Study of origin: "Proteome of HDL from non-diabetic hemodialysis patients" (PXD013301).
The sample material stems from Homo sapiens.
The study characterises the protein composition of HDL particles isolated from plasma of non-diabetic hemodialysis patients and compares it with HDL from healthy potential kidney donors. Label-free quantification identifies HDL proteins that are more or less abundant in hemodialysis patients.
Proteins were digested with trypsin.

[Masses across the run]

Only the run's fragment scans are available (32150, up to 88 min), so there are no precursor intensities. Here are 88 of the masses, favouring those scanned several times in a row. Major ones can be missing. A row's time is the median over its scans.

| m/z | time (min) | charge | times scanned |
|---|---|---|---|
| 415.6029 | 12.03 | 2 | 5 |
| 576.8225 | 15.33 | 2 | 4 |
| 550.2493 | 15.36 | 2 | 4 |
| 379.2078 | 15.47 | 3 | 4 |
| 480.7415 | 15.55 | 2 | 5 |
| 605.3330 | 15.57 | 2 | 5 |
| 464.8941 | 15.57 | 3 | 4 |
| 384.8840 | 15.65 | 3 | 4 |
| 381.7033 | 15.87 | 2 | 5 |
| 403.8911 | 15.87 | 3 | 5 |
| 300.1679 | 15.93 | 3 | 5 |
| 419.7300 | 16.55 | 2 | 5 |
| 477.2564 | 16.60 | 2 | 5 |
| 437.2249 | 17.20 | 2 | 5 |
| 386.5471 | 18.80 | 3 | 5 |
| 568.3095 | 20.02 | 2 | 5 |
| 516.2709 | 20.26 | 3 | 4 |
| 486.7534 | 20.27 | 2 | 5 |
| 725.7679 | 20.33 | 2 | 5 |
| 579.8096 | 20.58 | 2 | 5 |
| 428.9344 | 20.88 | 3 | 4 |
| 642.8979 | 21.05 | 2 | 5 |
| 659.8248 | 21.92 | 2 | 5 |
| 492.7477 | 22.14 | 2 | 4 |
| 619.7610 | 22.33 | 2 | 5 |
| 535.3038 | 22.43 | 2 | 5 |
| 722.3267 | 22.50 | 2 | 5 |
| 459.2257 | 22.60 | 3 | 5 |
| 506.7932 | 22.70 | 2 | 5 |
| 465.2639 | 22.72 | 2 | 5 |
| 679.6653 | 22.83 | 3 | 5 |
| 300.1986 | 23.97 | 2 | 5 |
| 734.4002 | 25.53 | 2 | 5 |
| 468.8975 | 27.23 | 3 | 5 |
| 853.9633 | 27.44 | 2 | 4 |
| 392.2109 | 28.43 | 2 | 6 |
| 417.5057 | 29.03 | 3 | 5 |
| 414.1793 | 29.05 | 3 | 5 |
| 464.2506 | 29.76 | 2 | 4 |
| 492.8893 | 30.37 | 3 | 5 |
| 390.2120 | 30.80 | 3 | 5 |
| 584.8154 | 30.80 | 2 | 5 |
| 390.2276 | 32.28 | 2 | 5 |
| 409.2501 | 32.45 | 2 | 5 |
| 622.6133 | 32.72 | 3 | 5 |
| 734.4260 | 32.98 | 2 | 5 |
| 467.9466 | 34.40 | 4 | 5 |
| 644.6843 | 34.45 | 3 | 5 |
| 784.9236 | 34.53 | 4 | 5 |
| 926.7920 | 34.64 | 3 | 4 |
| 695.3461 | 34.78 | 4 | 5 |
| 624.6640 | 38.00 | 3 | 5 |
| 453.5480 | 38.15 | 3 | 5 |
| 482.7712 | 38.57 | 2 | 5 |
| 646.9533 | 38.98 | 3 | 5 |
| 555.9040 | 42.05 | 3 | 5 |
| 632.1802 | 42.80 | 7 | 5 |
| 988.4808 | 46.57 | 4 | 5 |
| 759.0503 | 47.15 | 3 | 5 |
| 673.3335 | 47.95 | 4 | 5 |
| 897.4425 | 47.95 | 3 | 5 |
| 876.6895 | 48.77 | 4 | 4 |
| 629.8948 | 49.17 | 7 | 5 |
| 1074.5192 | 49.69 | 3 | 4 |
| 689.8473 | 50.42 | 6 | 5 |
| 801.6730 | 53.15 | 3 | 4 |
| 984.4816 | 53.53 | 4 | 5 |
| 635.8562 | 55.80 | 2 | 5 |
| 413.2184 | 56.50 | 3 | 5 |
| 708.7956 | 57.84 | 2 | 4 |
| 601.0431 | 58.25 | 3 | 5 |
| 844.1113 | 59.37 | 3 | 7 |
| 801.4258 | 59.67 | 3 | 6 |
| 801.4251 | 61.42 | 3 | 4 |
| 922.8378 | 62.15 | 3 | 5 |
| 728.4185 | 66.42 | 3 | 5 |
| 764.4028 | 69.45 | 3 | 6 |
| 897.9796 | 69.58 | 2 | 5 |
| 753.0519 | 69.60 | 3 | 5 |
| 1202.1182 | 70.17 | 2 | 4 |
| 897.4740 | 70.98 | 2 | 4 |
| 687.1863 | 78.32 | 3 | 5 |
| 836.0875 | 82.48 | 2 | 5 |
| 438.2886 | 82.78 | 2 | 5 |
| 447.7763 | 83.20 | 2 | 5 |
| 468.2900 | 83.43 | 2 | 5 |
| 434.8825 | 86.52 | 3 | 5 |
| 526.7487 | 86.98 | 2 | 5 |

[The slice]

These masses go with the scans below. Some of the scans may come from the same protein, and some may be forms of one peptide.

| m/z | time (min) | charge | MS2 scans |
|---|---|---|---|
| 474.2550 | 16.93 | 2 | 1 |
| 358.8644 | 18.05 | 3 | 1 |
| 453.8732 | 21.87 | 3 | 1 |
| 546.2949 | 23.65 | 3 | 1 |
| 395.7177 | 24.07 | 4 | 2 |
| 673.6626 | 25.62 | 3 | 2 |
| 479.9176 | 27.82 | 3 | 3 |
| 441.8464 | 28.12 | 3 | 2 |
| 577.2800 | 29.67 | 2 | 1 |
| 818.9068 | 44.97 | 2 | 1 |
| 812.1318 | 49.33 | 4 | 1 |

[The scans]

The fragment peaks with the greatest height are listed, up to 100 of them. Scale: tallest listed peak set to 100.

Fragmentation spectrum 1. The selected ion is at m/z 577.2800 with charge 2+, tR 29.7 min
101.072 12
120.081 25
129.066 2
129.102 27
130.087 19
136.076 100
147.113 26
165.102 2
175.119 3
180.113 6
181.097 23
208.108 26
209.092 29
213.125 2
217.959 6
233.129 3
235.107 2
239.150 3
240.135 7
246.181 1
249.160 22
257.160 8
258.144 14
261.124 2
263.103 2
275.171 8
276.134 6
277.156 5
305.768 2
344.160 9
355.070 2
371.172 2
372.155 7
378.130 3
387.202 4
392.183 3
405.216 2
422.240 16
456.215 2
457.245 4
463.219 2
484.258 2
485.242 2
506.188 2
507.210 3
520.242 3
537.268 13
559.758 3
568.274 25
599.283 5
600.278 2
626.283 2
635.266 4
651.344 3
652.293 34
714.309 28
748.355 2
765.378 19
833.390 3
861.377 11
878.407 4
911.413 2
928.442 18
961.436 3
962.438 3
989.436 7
Fragment matches: [(147.113, "y1"), (275.171, "y2"), (422.240, "y3"), (537.268, "y4"), (652.293, "y5"), (765.378, "y6"), (928.442, "y7"), (129.102, "y1-18"), (130.087, "y1-17"), (257.160, "y2-18"), (258.144, "y2-17"), (405.216, "y3-17"), (520.242, "y4-17"), (635.266, "y5-17"), (748.355, "y6-17"), (911.413, "y7-17"), (456.215, "y7-17^2"), (208.108, "b2-18"), (209.092, "b2-17"), (371.172, "b3-18"), (372.155, "b3-17"), (484.258, "b4-18"), (485.242, "b4-17"), (599.283, "b5-18"), (714.309, "b6-18"), (861.377, "b7-18"), (989.436, "b8-18"), (101.072, "a1"), (568.274, "prec-18^2"), (233.129, "int(PY-28)"), (235.107, "int(DF-28)"), (249.160, "int(YL-28)"), (261.124, "int(PY)"), (263.103, "int(DF)"), (276.134, "int(FQ)"), (277.156, "int(YL)"), (378.130, "int(DDF)"), (392.183, "int(YLD)"), (506.188, "int(DDFQ)"), (507.210, "int(YLDD)"), (120.081, "Imm-F"), (136.076, "Imm-Y")]
Likeliest peptide: QPYLDDFQK
Chance of being right: 0.99
From: Apolipoprotein A-I (APOA1, P02647)

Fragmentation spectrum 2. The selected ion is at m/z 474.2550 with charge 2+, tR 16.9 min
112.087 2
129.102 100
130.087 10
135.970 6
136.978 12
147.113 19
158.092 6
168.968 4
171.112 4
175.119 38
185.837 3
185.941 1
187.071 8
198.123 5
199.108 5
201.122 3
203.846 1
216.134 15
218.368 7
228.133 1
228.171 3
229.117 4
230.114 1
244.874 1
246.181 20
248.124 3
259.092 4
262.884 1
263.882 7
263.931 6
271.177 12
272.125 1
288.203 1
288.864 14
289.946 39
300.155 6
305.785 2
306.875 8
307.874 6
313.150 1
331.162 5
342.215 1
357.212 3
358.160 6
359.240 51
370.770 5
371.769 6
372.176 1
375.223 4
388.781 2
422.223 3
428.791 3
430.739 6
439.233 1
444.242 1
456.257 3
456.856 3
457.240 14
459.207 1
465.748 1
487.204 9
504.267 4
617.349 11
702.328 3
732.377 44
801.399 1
Fragment matches: [(147.113, "y1"), (246.181, "y2"), (375.223, "y3"), (504.267, "y4"), (617.349, "y5"), (732.377, "y6"), (430.739, "y7^2"), (216.134, "b2"), (331.162, "b3"), (444.242, "b4"), (702.328, "b6"), (801.399, "b7"), (129.102, "y1-18"), (130.087, "y1-17"), (228.171, "y2-18"), (357.212, "y3-18"), (422.223, "y7-17^2"), (198.123, "b2-18"), (199.108, "b2-17"), (313.150, "b3-18"), (358.160, "int(DLE)"), (372.176, "int(LEE)"), (487.204, "int(DLEE)")]
Likeliest peptide: SKDLEEVK
Chance of being right: 0.99
From: Apolipoprotein A-I (APOA1, P02647)

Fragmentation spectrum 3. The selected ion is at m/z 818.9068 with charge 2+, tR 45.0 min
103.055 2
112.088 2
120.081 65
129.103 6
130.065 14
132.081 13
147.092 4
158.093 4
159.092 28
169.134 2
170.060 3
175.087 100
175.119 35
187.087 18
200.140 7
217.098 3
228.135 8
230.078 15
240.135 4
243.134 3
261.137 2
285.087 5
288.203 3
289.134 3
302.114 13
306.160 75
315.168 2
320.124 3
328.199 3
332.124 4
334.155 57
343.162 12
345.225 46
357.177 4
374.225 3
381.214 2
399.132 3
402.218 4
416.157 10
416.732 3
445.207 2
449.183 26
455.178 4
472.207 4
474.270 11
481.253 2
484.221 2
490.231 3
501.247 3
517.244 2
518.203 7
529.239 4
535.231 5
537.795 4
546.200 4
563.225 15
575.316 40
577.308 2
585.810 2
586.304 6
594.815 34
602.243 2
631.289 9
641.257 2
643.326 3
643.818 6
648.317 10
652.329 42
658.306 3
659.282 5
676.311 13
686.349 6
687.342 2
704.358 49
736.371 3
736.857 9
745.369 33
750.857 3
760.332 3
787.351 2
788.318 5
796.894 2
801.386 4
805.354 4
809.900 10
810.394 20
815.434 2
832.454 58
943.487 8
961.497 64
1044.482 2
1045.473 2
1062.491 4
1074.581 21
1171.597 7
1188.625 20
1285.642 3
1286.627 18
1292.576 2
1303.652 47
Fragment matches: [(175.119, "y1"), (288.203, "y2"), (345.225, "y3"), (474.270, "y4"), (575.316, "y5"), (704.358, "y6"), (832.454, "y7"), (416.732, "y7^2"), (961.497, "y8"), (481.253, "y8^2"), (1074.581, "y9"), (537.795, "y9^2"), (1188.625, "y10"), (594.815, "y10^2"), (1303.652, "y11"), (652.329, "y11^2"), (745.369, "y12^2"), (334.155, "b2"), (449.183, "b3"), (563.225, "b4"), (676.311, "b5"), (805.354, "b6"), (1062.491, "b8"), (1292.576, "b10"), (158.093, "y1-17"), (328.199, "y3-17"), (686.349, "y6-18"), (815.434, "y7-17"), (943.487, "y8-18"), (1171.597, "y10-17"), (585.810, "y10-18^2"), (586.304, "y10-17^2"), (1285.642, "y11-18"), (1286.627, "y11-17"), (643.326, "y11-18^2"), (643.818, "y11-17^2"), (736.371, "y12-18^2"), (736.857, "y12-17^2"), (546.200, "b4-17"), (658.306, "b5-18"), (659.282, "b5-17"), (1044.482, "b8-18"), (1045.473, "b8-17"), (306.160, "a2"), (535.231, "a4"), (648.317, "a5"), (809.900, "prec-18^2"), (810.394, "prec-17^2"), (200.140, "int(NL-28)"), (228.135, "int(NL)"), (230.078, "int(DN)"), (243.134, "int(LE)"), (302.114, "int(WD)"), (343.162, "int(DNL)"), (357.177, "int(NLE)"), (416.157, "int(WDN)"), (472.207, "int(DNLE)"), (529.239, "int(WDNL)"), (112.088, "Imm-R-17"), (120.081, "Imm-F"), (159.092, "Imm-W")]
Likeliest peptide: FWDNLEKETEGLR
Chance of being right: 0.90
From: Apolipoprotein A-I (APOA1, P02647)

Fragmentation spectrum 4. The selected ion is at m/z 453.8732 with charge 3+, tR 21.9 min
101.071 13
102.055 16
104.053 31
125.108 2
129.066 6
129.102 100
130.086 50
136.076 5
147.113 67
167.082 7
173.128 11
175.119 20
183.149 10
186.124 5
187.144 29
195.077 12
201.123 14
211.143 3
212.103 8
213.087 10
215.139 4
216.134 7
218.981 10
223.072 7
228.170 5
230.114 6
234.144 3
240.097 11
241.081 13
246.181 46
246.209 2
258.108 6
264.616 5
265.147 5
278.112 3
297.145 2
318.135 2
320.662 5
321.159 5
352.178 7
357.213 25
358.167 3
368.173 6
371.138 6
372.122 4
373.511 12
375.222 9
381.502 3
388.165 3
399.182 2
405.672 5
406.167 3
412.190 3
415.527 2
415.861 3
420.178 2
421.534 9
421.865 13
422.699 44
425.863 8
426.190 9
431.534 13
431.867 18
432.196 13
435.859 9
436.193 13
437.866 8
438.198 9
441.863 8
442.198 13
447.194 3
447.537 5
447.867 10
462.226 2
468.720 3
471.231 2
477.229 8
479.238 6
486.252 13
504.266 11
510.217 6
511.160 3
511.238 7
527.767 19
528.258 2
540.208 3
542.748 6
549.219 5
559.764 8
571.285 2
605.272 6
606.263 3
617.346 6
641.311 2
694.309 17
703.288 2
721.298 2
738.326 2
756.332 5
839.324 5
Compared with scan 2, the neutral mass is about 412.10 Da heavier. Recurring here: that scan's y1, y2 and y3.
Fragment matches: [(147.113, "y1"), (246.181, "y2"), (375.222, "y3"), (264.616, "y4^2"), (641.311, "y5"), (321.159, "y5^2"), (756.332, "y6"), (368.173, "y9^3"), (258.108, "b2"), (129.102, "y1-18"), (130.086, "y1-17"), (228.170, "y2-18"), (357.213, "y3-18"), (510.217, "y4-18"), (738.326, "y6-18"), (477.229, "y8-18^2"), (542.748, "y9-18^2"), (240.097, "b2-18"), (241.081, "b2-17"), (371.138, "b3-18"), (372.122, "b3-17"), (101.071, "a1"), (230.114, "a2"), (447.867, "prec-18^3"), (511.160, "int(DLE[Cation:Al]E)"), (102.055, "Imm-E"), (104.053, "Imm-M")]
Likeliest peptide: QEMSKDLEEVK with an aluminium ion in place of three protons (+23.958 Da); the site is not settled
Chance of being right: 0.90
From: Apolipoprotein A-I (APOA1, P02647)

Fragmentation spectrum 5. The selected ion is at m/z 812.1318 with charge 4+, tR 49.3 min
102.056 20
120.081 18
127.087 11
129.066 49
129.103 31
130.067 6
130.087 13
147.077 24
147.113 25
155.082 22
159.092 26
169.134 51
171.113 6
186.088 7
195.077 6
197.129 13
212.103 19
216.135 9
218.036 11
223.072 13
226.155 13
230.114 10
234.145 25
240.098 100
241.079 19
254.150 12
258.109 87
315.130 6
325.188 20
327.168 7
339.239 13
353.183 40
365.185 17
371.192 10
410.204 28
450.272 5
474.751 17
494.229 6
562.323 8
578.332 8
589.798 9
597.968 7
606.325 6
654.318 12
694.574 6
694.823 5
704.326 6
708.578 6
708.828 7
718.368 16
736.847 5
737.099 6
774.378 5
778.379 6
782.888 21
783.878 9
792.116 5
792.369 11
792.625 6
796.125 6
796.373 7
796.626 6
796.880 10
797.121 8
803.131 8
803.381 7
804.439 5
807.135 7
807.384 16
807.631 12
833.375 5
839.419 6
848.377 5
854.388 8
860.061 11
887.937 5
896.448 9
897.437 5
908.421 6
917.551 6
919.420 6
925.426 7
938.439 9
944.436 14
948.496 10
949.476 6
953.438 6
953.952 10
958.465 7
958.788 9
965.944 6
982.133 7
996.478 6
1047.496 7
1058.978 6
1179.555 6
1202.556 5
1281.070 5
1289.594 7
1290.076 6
Fragment matches: [(147.113, "y1"), (234.145, "y2"), (365.185, "y3"), (494.229, "y4"), (778.379, "y6"), (948.496, "y8"), (474.751, "y8^2"), (589.798, "y10^2"), (654.318, "y11^2"), (718.368, "y12^2"), (782.888, "y13^2"), (839.419, "y14^2"), (896.448, "y15^2"), (597.968, "y15^3"), (965.944, "y16^2"), (1058.978, "y17^2"), (258.109, "b2"), (371.192, "b3"), (129.103, "y1-18"), (130.087, "y1-17"), (216.135, "y2-18"), (774.378, "y13-17^2"), (887.937, "y15-17^2"), (240.098, "b2-18"), (241.079, "b2-17"), (353.183, "b3-18"), (410.204, "b4-18"), (606.325, "b6-18"), (102.056, "a1"), (230.114, "a2"), (807.631, "prec-18^4"), (127.087, "int(GP-28)"), (155.082, "int(GP)"), (169.134, "int(PV-28)"), (171.113, "int(LG)"), (197.129, "int(PV)"), (254.150, "int(GPV)"), (120.081, "Imm-F"), (159.092, "Imm-W")]
Likeliest peptide: EQLGPVTQEFWDNLEKETEGLRQEMSK and an aluminium ion in place of three protons (+23.958 Da), position not fixed by the fragments
Chance of being right: 0.90
From: Apolipoprotein A-I (APOA1, P02647)

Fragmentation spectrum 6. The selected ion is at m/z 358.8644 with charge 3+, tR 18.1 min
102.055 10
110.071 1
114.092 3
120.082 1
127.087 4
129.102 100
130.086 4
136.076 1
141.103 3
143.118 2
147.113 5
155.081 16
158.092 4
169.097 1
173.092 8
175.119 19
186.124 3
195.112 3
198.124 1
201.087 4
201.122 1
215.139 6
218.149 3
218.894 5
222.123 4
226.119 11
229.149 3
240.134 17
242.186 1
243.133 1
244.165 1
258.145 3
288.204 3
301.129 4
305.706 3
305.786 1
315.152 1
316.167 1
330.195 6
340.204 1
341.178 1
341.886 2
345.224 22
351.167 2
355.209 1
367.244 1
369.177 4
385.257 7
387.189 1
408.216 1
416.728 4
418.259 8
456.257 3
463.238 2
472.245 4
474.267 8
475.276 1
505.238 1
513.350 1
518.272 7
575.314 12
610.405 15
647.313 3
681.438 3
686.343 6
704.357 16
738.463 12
Against scan 3, the neutral mass is about 562.23 Da lighter. Recurring here: that scan's y1, y2, y3, y4, y5, y6 and y7^2. Moved by the same mass: that scan's b6 to 243.133 (b2 here).
Fragment matches: [(175.119, "y1"), (288.204, "y2"), (345.224, "y3"), (474.267, "y4"), (575.314, "y5"), (704.357, "y6"), (416.728, "y7^2"), (243.133, "b2"), (158.092, "y1-17"), (456.257, "y4-18"), (686.343, "y6-18"), (408.216, "y7-17^2"), (472.245, "y8-18^2"), (215.139, "a2"), (369.177, "int(EKE-18)"), (387.189, "int(EKE)"), (102.055, "Imm-E")]
Likeliest peptide: LEKETEGLR
Chance of being right: 0.99
From: Apolipoprotein A-I (APOA1, P02647)

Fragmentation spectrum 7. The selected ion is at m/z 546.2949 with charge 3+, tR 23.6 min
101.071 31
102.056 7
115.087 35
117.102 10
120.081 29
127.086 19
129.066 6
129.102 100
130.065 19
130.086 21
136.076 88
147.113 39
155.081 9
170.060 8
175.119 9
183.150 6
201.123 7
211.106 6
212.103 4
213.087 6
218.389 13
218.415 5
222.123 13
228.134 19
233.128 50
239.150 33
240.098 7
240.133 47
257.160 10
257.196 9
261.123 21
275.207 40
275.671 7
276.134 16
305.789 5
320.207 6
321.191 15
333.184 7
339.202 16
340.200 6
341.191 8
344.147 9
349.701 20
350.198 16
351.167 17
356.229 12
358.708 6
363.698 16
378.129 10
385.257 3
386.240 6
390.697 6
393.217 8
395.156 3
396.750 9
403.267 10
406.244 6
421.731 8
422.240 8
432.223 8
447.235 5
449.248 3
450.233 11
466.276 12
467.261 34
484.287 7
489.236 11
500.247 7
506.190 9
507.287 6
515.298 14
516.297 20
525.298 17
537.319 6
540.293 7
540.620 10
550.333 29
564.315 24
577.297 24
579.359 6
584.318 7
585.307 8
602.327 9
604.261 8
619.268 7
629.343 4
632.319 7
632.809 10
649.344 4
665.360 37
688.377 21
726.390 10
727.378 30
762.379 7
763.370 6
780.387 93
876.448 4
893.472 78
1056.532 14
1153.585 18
Fragment matches: [(147.113, "y1"), (275.207, "y2"), (403.267, "y3"), (550.333, "y4"), (275.671, "y4^2"), (665.360, "y5"), (333.184, "y5^2"), (780.387, "y6"), (390.697, "y6^2"), (893.472, "y7"), (447.235, "y7^2"), (1056.532, "y8"), (1153.585, "y9"), (577.297, "y9^2"), (129.066, "b1"), (257.160, "b2"), (356.229, "b3"), (484.287, "b4"), (129.102, "y1-18"), (130.086, "y1-17"), (257.196, "y2-18"), (385.257, "y3-18"), (386.240, "y3-17"), (762.379, "y6-18"), (876.448, "y7-17"), (632.319, "y10-18^2"), (632.809, "y10-17^2"), (239.150, "b2-18"), (240.133, "b2-17"), (120.081, "b2-18^2"), (339.202, "b3-17"), (466.276, "b4-18"), (467.261, "b4-17"), (564.315, "b5-17"), (726.390, "b6-18"), (727.378, "b6-17"), (363.698, "b6-18^2"), (101.071, "a1"), (540.293, "prec-18^3"), (540.620, "prec-17^3"), (228.134, "int(VQ)"), (233.128, "int(PY-28)"), (261.123, "int(PY)"), (276.134, "int(FQ)"), (344.147, "int(LDD)"), (378.129, "int(DDF)"), (489.236, "int(PYLD)"), (506.190, "int(DDFQ)"), (604.261, "int(PYLDD)"), (136.076, "Imm-Y")]
Likeliest peptide: [Carbamidomethyl]-AKVQPYLDDFQKK
Chance of being right: 0.80
Next best: AK[Carbamidomethyl]VQPYLDDFQKK (prob. 0.10)
The fragments leave the site open.
From: Apolipoprotein A-I (APOA1, P02647)

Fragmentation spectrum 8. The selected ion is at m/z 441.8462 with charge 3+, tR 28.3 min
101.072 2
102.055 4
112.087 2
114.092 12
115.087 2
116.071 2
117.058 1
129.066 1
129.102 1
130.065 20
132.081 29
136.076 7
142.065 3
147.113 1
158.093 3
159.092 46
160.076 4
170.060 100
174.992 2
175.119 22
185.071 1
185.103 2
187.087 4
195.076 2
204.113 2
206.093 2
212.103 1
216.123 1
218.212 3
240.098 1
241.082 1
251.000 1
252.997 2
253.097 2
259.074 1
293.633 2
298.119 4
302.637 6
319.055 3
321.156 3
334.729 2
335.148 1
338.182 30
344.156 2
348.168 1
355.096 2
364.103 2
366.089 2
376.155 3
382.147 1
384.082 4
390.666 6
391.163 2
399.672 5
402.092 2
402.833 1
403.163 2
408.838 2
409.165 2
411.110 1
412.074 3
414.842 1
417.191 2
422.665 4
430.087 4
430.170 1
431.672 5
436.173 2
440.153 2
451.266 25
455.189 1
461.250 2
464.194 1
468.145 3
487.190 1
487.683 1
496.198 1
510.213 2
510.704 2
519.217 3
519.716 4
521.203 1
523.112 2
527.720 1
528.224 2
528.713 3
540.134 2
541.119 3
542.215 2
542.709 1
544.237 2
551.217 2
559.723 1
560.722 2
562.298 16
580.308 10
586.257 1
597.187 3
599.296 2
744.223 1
Fragment matches: [(175.119, "y1"), (338.182, "y2"), (451.266, "y3"), (580.308, "y4"), (468.145, "b3"), (597.187, "b4"), (744.223, "b5"), (158.093, "y1-17"), (321.156, "y2-17"), (562.298, "y4-18"), (298.119, "b2-17"), (440.153, "a3"), (436.173, "prec-17^3"), (411.110, "int(QE[Cation:Al]E)"), (412.074, "int(E[Cation:Al]EM[Oxidation]-18)"), (430.087, "int(E[Cation:Al]EM[Oxidation])"), (101.072, "Imm-Q"), (102.055, "Imm-E"), (112.087, "Imm-R-17"), (136.076, "Imm-Y"), (159.092, "Imm-W")]
Likeliest peptide: WQEEM[Oxidation]ELYR + an aluminium ion in place of three protons (+23.958 Da) (site open)
Chance of being right: 0.90
From: Apolipoprotein A-I (APOA1, P02647)

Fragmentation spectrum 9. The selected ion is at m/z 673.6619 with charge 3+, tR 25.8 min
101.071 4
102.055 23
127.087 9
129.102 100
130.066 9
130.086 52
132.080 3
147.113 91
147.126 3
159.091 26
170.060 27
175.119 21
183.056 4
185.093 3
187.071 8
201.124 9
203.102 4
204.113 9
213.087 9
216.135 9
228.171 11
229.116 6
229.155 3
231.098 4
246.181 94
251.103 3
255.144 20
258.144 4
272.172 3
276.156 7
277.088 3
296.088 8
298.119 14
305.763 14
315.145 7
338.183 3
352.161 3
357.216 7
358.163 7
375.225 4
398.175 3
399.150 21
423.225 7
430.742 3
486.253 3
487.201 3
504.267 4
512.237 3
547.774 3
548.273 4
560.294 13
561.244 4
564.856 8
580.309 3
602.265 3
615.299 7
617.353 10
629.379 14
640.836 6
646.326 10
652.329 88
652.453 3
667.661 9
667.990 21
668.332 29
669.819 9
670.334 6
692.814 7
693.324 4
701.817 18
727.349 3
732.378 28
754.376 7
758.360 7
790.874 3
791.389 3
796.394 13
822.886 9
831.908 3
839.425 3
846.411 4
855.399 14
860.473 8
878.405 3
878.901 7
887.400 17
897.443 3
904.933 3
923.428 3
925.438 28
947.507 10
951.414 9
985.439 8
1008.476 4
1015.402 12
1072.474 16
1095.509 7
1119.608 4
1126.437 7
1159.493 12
Relative to scan 2, this peptide measures about 1071.47 Da heavier. Recurring here: scan 2's y1, y2, y3, y4, y5, y6 and y7^2.
Fragment matches: [(147.113, "y1"), (246.181, "y2"), (375.225, "y3"), (504.267, "y4"), (617.353, "y5"), (732.378, "y6"), (860.473, "y7"), (430.742, "y7^2"), (947.507, "y8"), (547.774, "y9^2"), (754.376, "y12^2"), (839.425, "y14^2"), (231.098, "b2"), (399.150, "b4"), (512.237, "b5"), (668.332, "b6"), (796.394, "b7"), (925.438, "b8"), (1072.474, "b9"), (701.817, "b12^2"), (758.360, "b13^2"), (822.886, "b14^2"), (887.400, "b15^2"), (129.102, "y1-18"), (130.086, "y1-17"), (228.171, "y2-18"), (229.155, "y2-17"), (357.216, "y3-18"), (486.253, "y4-18"), (213.087, "b2-18"), (1008.476, "b9-64"), (1095.509, "b10-64"), (692.814, "b12-18^2"), (878.405, "b15-18^2"), (102.055, "a1"), (203.102, "a2"), (897.443, "a8"), (652.329, "prec-64^3"), (667.661, "prec-18^3"), (667.990, "prec-17^3"), (201.124, "int(DL-28)"), (216.135, "int(SK)"), (229.116, "int(DL)"), (277.088, "int(EM[Oxidation])"), (358.163, "int(DLE)"), (487.201, "int(DLEE)"), (561.244, "int(RQEM[Oxidation])"), (101.071, "Imm-Q"), (548.273, "y9^2 13C")]
Likeliest peptide: ETE[Dehydrated]GLRQEM[Oxidation]SKDLEEVK
Chance of being right: 0.70
Next best: ET[Dehydrated]EGLRQEM[Oxidation]SKDLEEVK (prob. 0.10); E[Dehydrated]TEGLRQEM[Oxidation]SKDLEEVK (prob. 0.05)
The fragments leave the site open.
From: Apolipoprotein A-I (APOA1, P02647)

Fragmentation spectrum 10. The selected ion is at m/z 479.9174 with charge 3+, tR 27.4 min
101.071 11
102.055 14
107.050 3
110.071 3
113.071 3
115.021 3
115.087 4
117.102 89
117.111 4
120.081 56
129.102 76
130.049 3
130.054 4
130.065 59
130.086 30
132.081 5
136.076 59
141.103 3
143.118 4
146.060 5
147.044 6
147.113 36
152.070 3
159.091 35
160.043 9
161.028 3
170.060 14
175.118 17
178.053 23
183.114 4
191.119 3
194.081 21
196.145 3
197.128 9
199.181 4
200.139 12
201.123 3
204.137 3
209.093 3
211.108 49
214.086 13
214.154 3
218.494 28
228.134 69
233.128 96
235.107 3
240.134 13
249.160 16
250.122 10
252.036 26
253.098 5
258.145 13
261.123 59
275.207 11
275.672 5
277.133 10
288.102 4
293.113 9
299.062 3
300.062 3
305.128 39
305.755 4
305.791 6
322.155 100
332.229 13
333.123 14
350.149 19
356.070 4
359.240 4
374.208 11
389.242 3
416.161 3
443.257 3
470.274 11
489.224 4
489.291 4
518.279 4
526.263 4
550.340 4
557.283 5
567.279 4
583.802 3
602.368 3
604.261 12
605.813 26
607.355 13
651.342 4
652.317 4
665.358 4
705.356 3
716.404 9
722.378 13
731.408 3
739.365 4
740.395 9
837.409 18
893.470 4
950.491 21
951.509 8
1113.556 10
Fragment matches: [(147.113, "y1"), (332.229, "y2"), (607.355, "y4"), (722.378, "y5"), (837.409, "y6"), (950.491, "y7"), (1113.556, "y8"), (557.283, "y8^2"), (605.813, "y9^2"), (228.134, "b2"), (129.102, "y1-18"), (130.086, "y1-17"), (443.257, "y3-17"), (705.356, "y5-17"), (211.108, "b2-17"), (200.139, "a2"), (374.208, "int(PYL)"), (604.261, "int(PYLDD)"), (101.071, "Imm-Q"), (120.081, "Imm-F"), (136.076, "Imm-Y")]
Likeliest peptide: VQPYLDDFQK[Carbamidomethyl]K
Chance of being right: 0.65
Next best: VQPYLDD[Carbamidomethyl]FQKK (prob. 0.05); other (prob. 0.30)
The fragments leave the site open.
From: Apolipoprotein A-I (APOA1, P02647), if the peptide is right

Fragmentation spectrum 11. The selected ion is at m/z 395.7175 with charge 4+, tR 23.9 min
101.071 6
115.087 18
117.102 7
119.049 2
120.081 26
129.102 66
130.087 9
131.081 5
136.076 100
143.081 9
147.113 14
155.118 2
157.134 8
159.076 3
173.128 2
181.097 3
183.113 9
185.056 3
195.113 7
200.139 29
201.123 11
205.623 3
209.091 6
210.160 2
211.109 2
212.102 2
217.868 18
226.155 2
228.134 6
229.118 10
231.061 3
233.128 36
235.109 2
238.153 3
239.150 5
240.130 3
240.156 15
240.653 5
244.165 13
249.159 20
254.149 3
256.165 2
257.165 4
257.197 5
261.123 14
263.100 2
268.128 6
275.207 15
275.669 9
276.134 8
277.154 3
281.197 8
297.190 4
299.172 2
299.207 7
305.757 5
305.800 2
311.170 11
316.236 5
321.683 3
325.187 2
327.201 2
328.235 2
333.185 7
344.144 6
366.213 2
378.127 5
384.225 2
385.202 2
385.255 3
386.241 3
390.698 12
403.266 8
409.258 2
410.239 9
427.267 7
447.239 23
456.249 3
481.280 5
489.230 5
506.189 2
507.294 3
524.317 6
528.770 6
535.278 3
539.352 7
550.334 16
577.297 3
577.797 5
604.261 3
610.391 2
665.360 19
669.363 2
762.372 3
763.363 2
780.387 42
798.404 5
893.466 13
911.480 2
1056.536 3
Fragment matches: [(147.113, "y1"), (275.207, "y2"), (403.266, "y3"), (550.334, "y4"), (275.669, "y4^2"), (665.360, "y5"), (333.185, "y5^2"), (780.387, "y6"), (390.698, "y6^2"), (893.466, "y7"), (447.239, "y7^2"), (1056.536, "y8"), (528.770, "y8^2"), (577.297, "y9^2"), (385.202, "y9^3"), (200.139, "b2"), (299.207, "b3"), (427.267, "b4"), (524.317, "b5"), (129.102, "y1-18"), (130.087, "y1-17"), (257.197, "y2-18"), (385.255, "y3-18"), (386.241, "y3-17"), (762.372, "y6-18"), (763.363, "y6-17"), (183.113, "b2-17"), (281.197, "b3-18"), (409.258, "b4-18"), (410.239, "b4-17"), (205.623, "b4-17^2"), (507.294, "b5-17"), (254.149, "b5-17^2"), (669.363, "b6-18"), (201.123, "int(LD-28)"), (228.134, "int(VQ)"), (229.118, "int(LD)"), (231.061, "int(DD)"), (233.128, "int(PY-28)"), (235.109, "int(DF-28)"), (249.159, "int(YL-28)"), (261.123, "int(PY)"), (263.100, "int(DF)"), (276.134, "int(FQ)"), (277.154, "int(YL)"), (325.187, "int(VQP)"), (344.144, "int(LDD)"), (378.127, "int(DDF)"), (489.230, "int(PYLD)"), (506.189, "int(DDFQ)"), (604.261, "int(PYLDD)"), (101.071, "Imm-Q"), (120.081, "Imm-F"), (136.076, "Imm-Y")]
Likeliest peptide: AKVQPYLDDFQKK
Chance of being right: 0.99
From: Apolipoprotein A-I (APOA1, P02647)

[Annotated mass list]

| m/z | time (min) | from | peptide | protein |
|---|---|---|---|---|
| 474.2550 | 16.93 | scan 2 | SKDLEEVK | APOA1 |
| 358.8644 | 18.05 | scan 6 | LEKETEGLR | APOA1 |
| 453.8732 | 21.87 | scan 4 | QEMSKDLEEVK, carrying an aluminium ion in place of three protons (+23.958 Da) at an undetermined site | APOA1 |
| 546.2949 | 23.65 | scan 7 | [Carbamidomethyl]-AKVQPYLDDFQKK (site uncertain) | APOA1 |
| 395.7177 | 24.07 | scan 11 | AKVQPYLDDFQKK | APOA1 |
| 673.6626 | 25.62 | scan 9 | ETE[Dehydrated]GLRQEM[Oxidation]SKDLEEVK (site uncertain) | APOA1 |
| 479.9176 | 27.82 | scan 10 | VQPYLDDFQK[Carbamidomethyl]K (uncertain) | APOA1, if the peptide is right |
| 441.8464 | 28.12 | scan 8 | WQEEM[Oxidation]ELYR plus an aluminium ion in place of three protons (+23.958 Da), site not determined | APOA1 |
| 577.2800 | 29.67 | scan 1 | QPYLDDFQK | APOA1 |
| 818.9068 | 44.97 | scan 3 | FWDNLEKETEGLR | APOA1 |
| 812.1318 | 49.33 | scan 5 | EQLGPVTQEFWDNLEKETEGLRQEMSK with an aluminium ion in place of three protons (+23.958 Da); the site is not settled | APOA1 |

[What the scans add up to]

- Scans 1, 2, 3, 4, 5, 6, 7, 8, 9 and 11: 9 peptides of Apolipoprotein A-I (APOA1, P02647). These scans cover residues 86-140 of its 267 residues. Scan 10 may belong here too.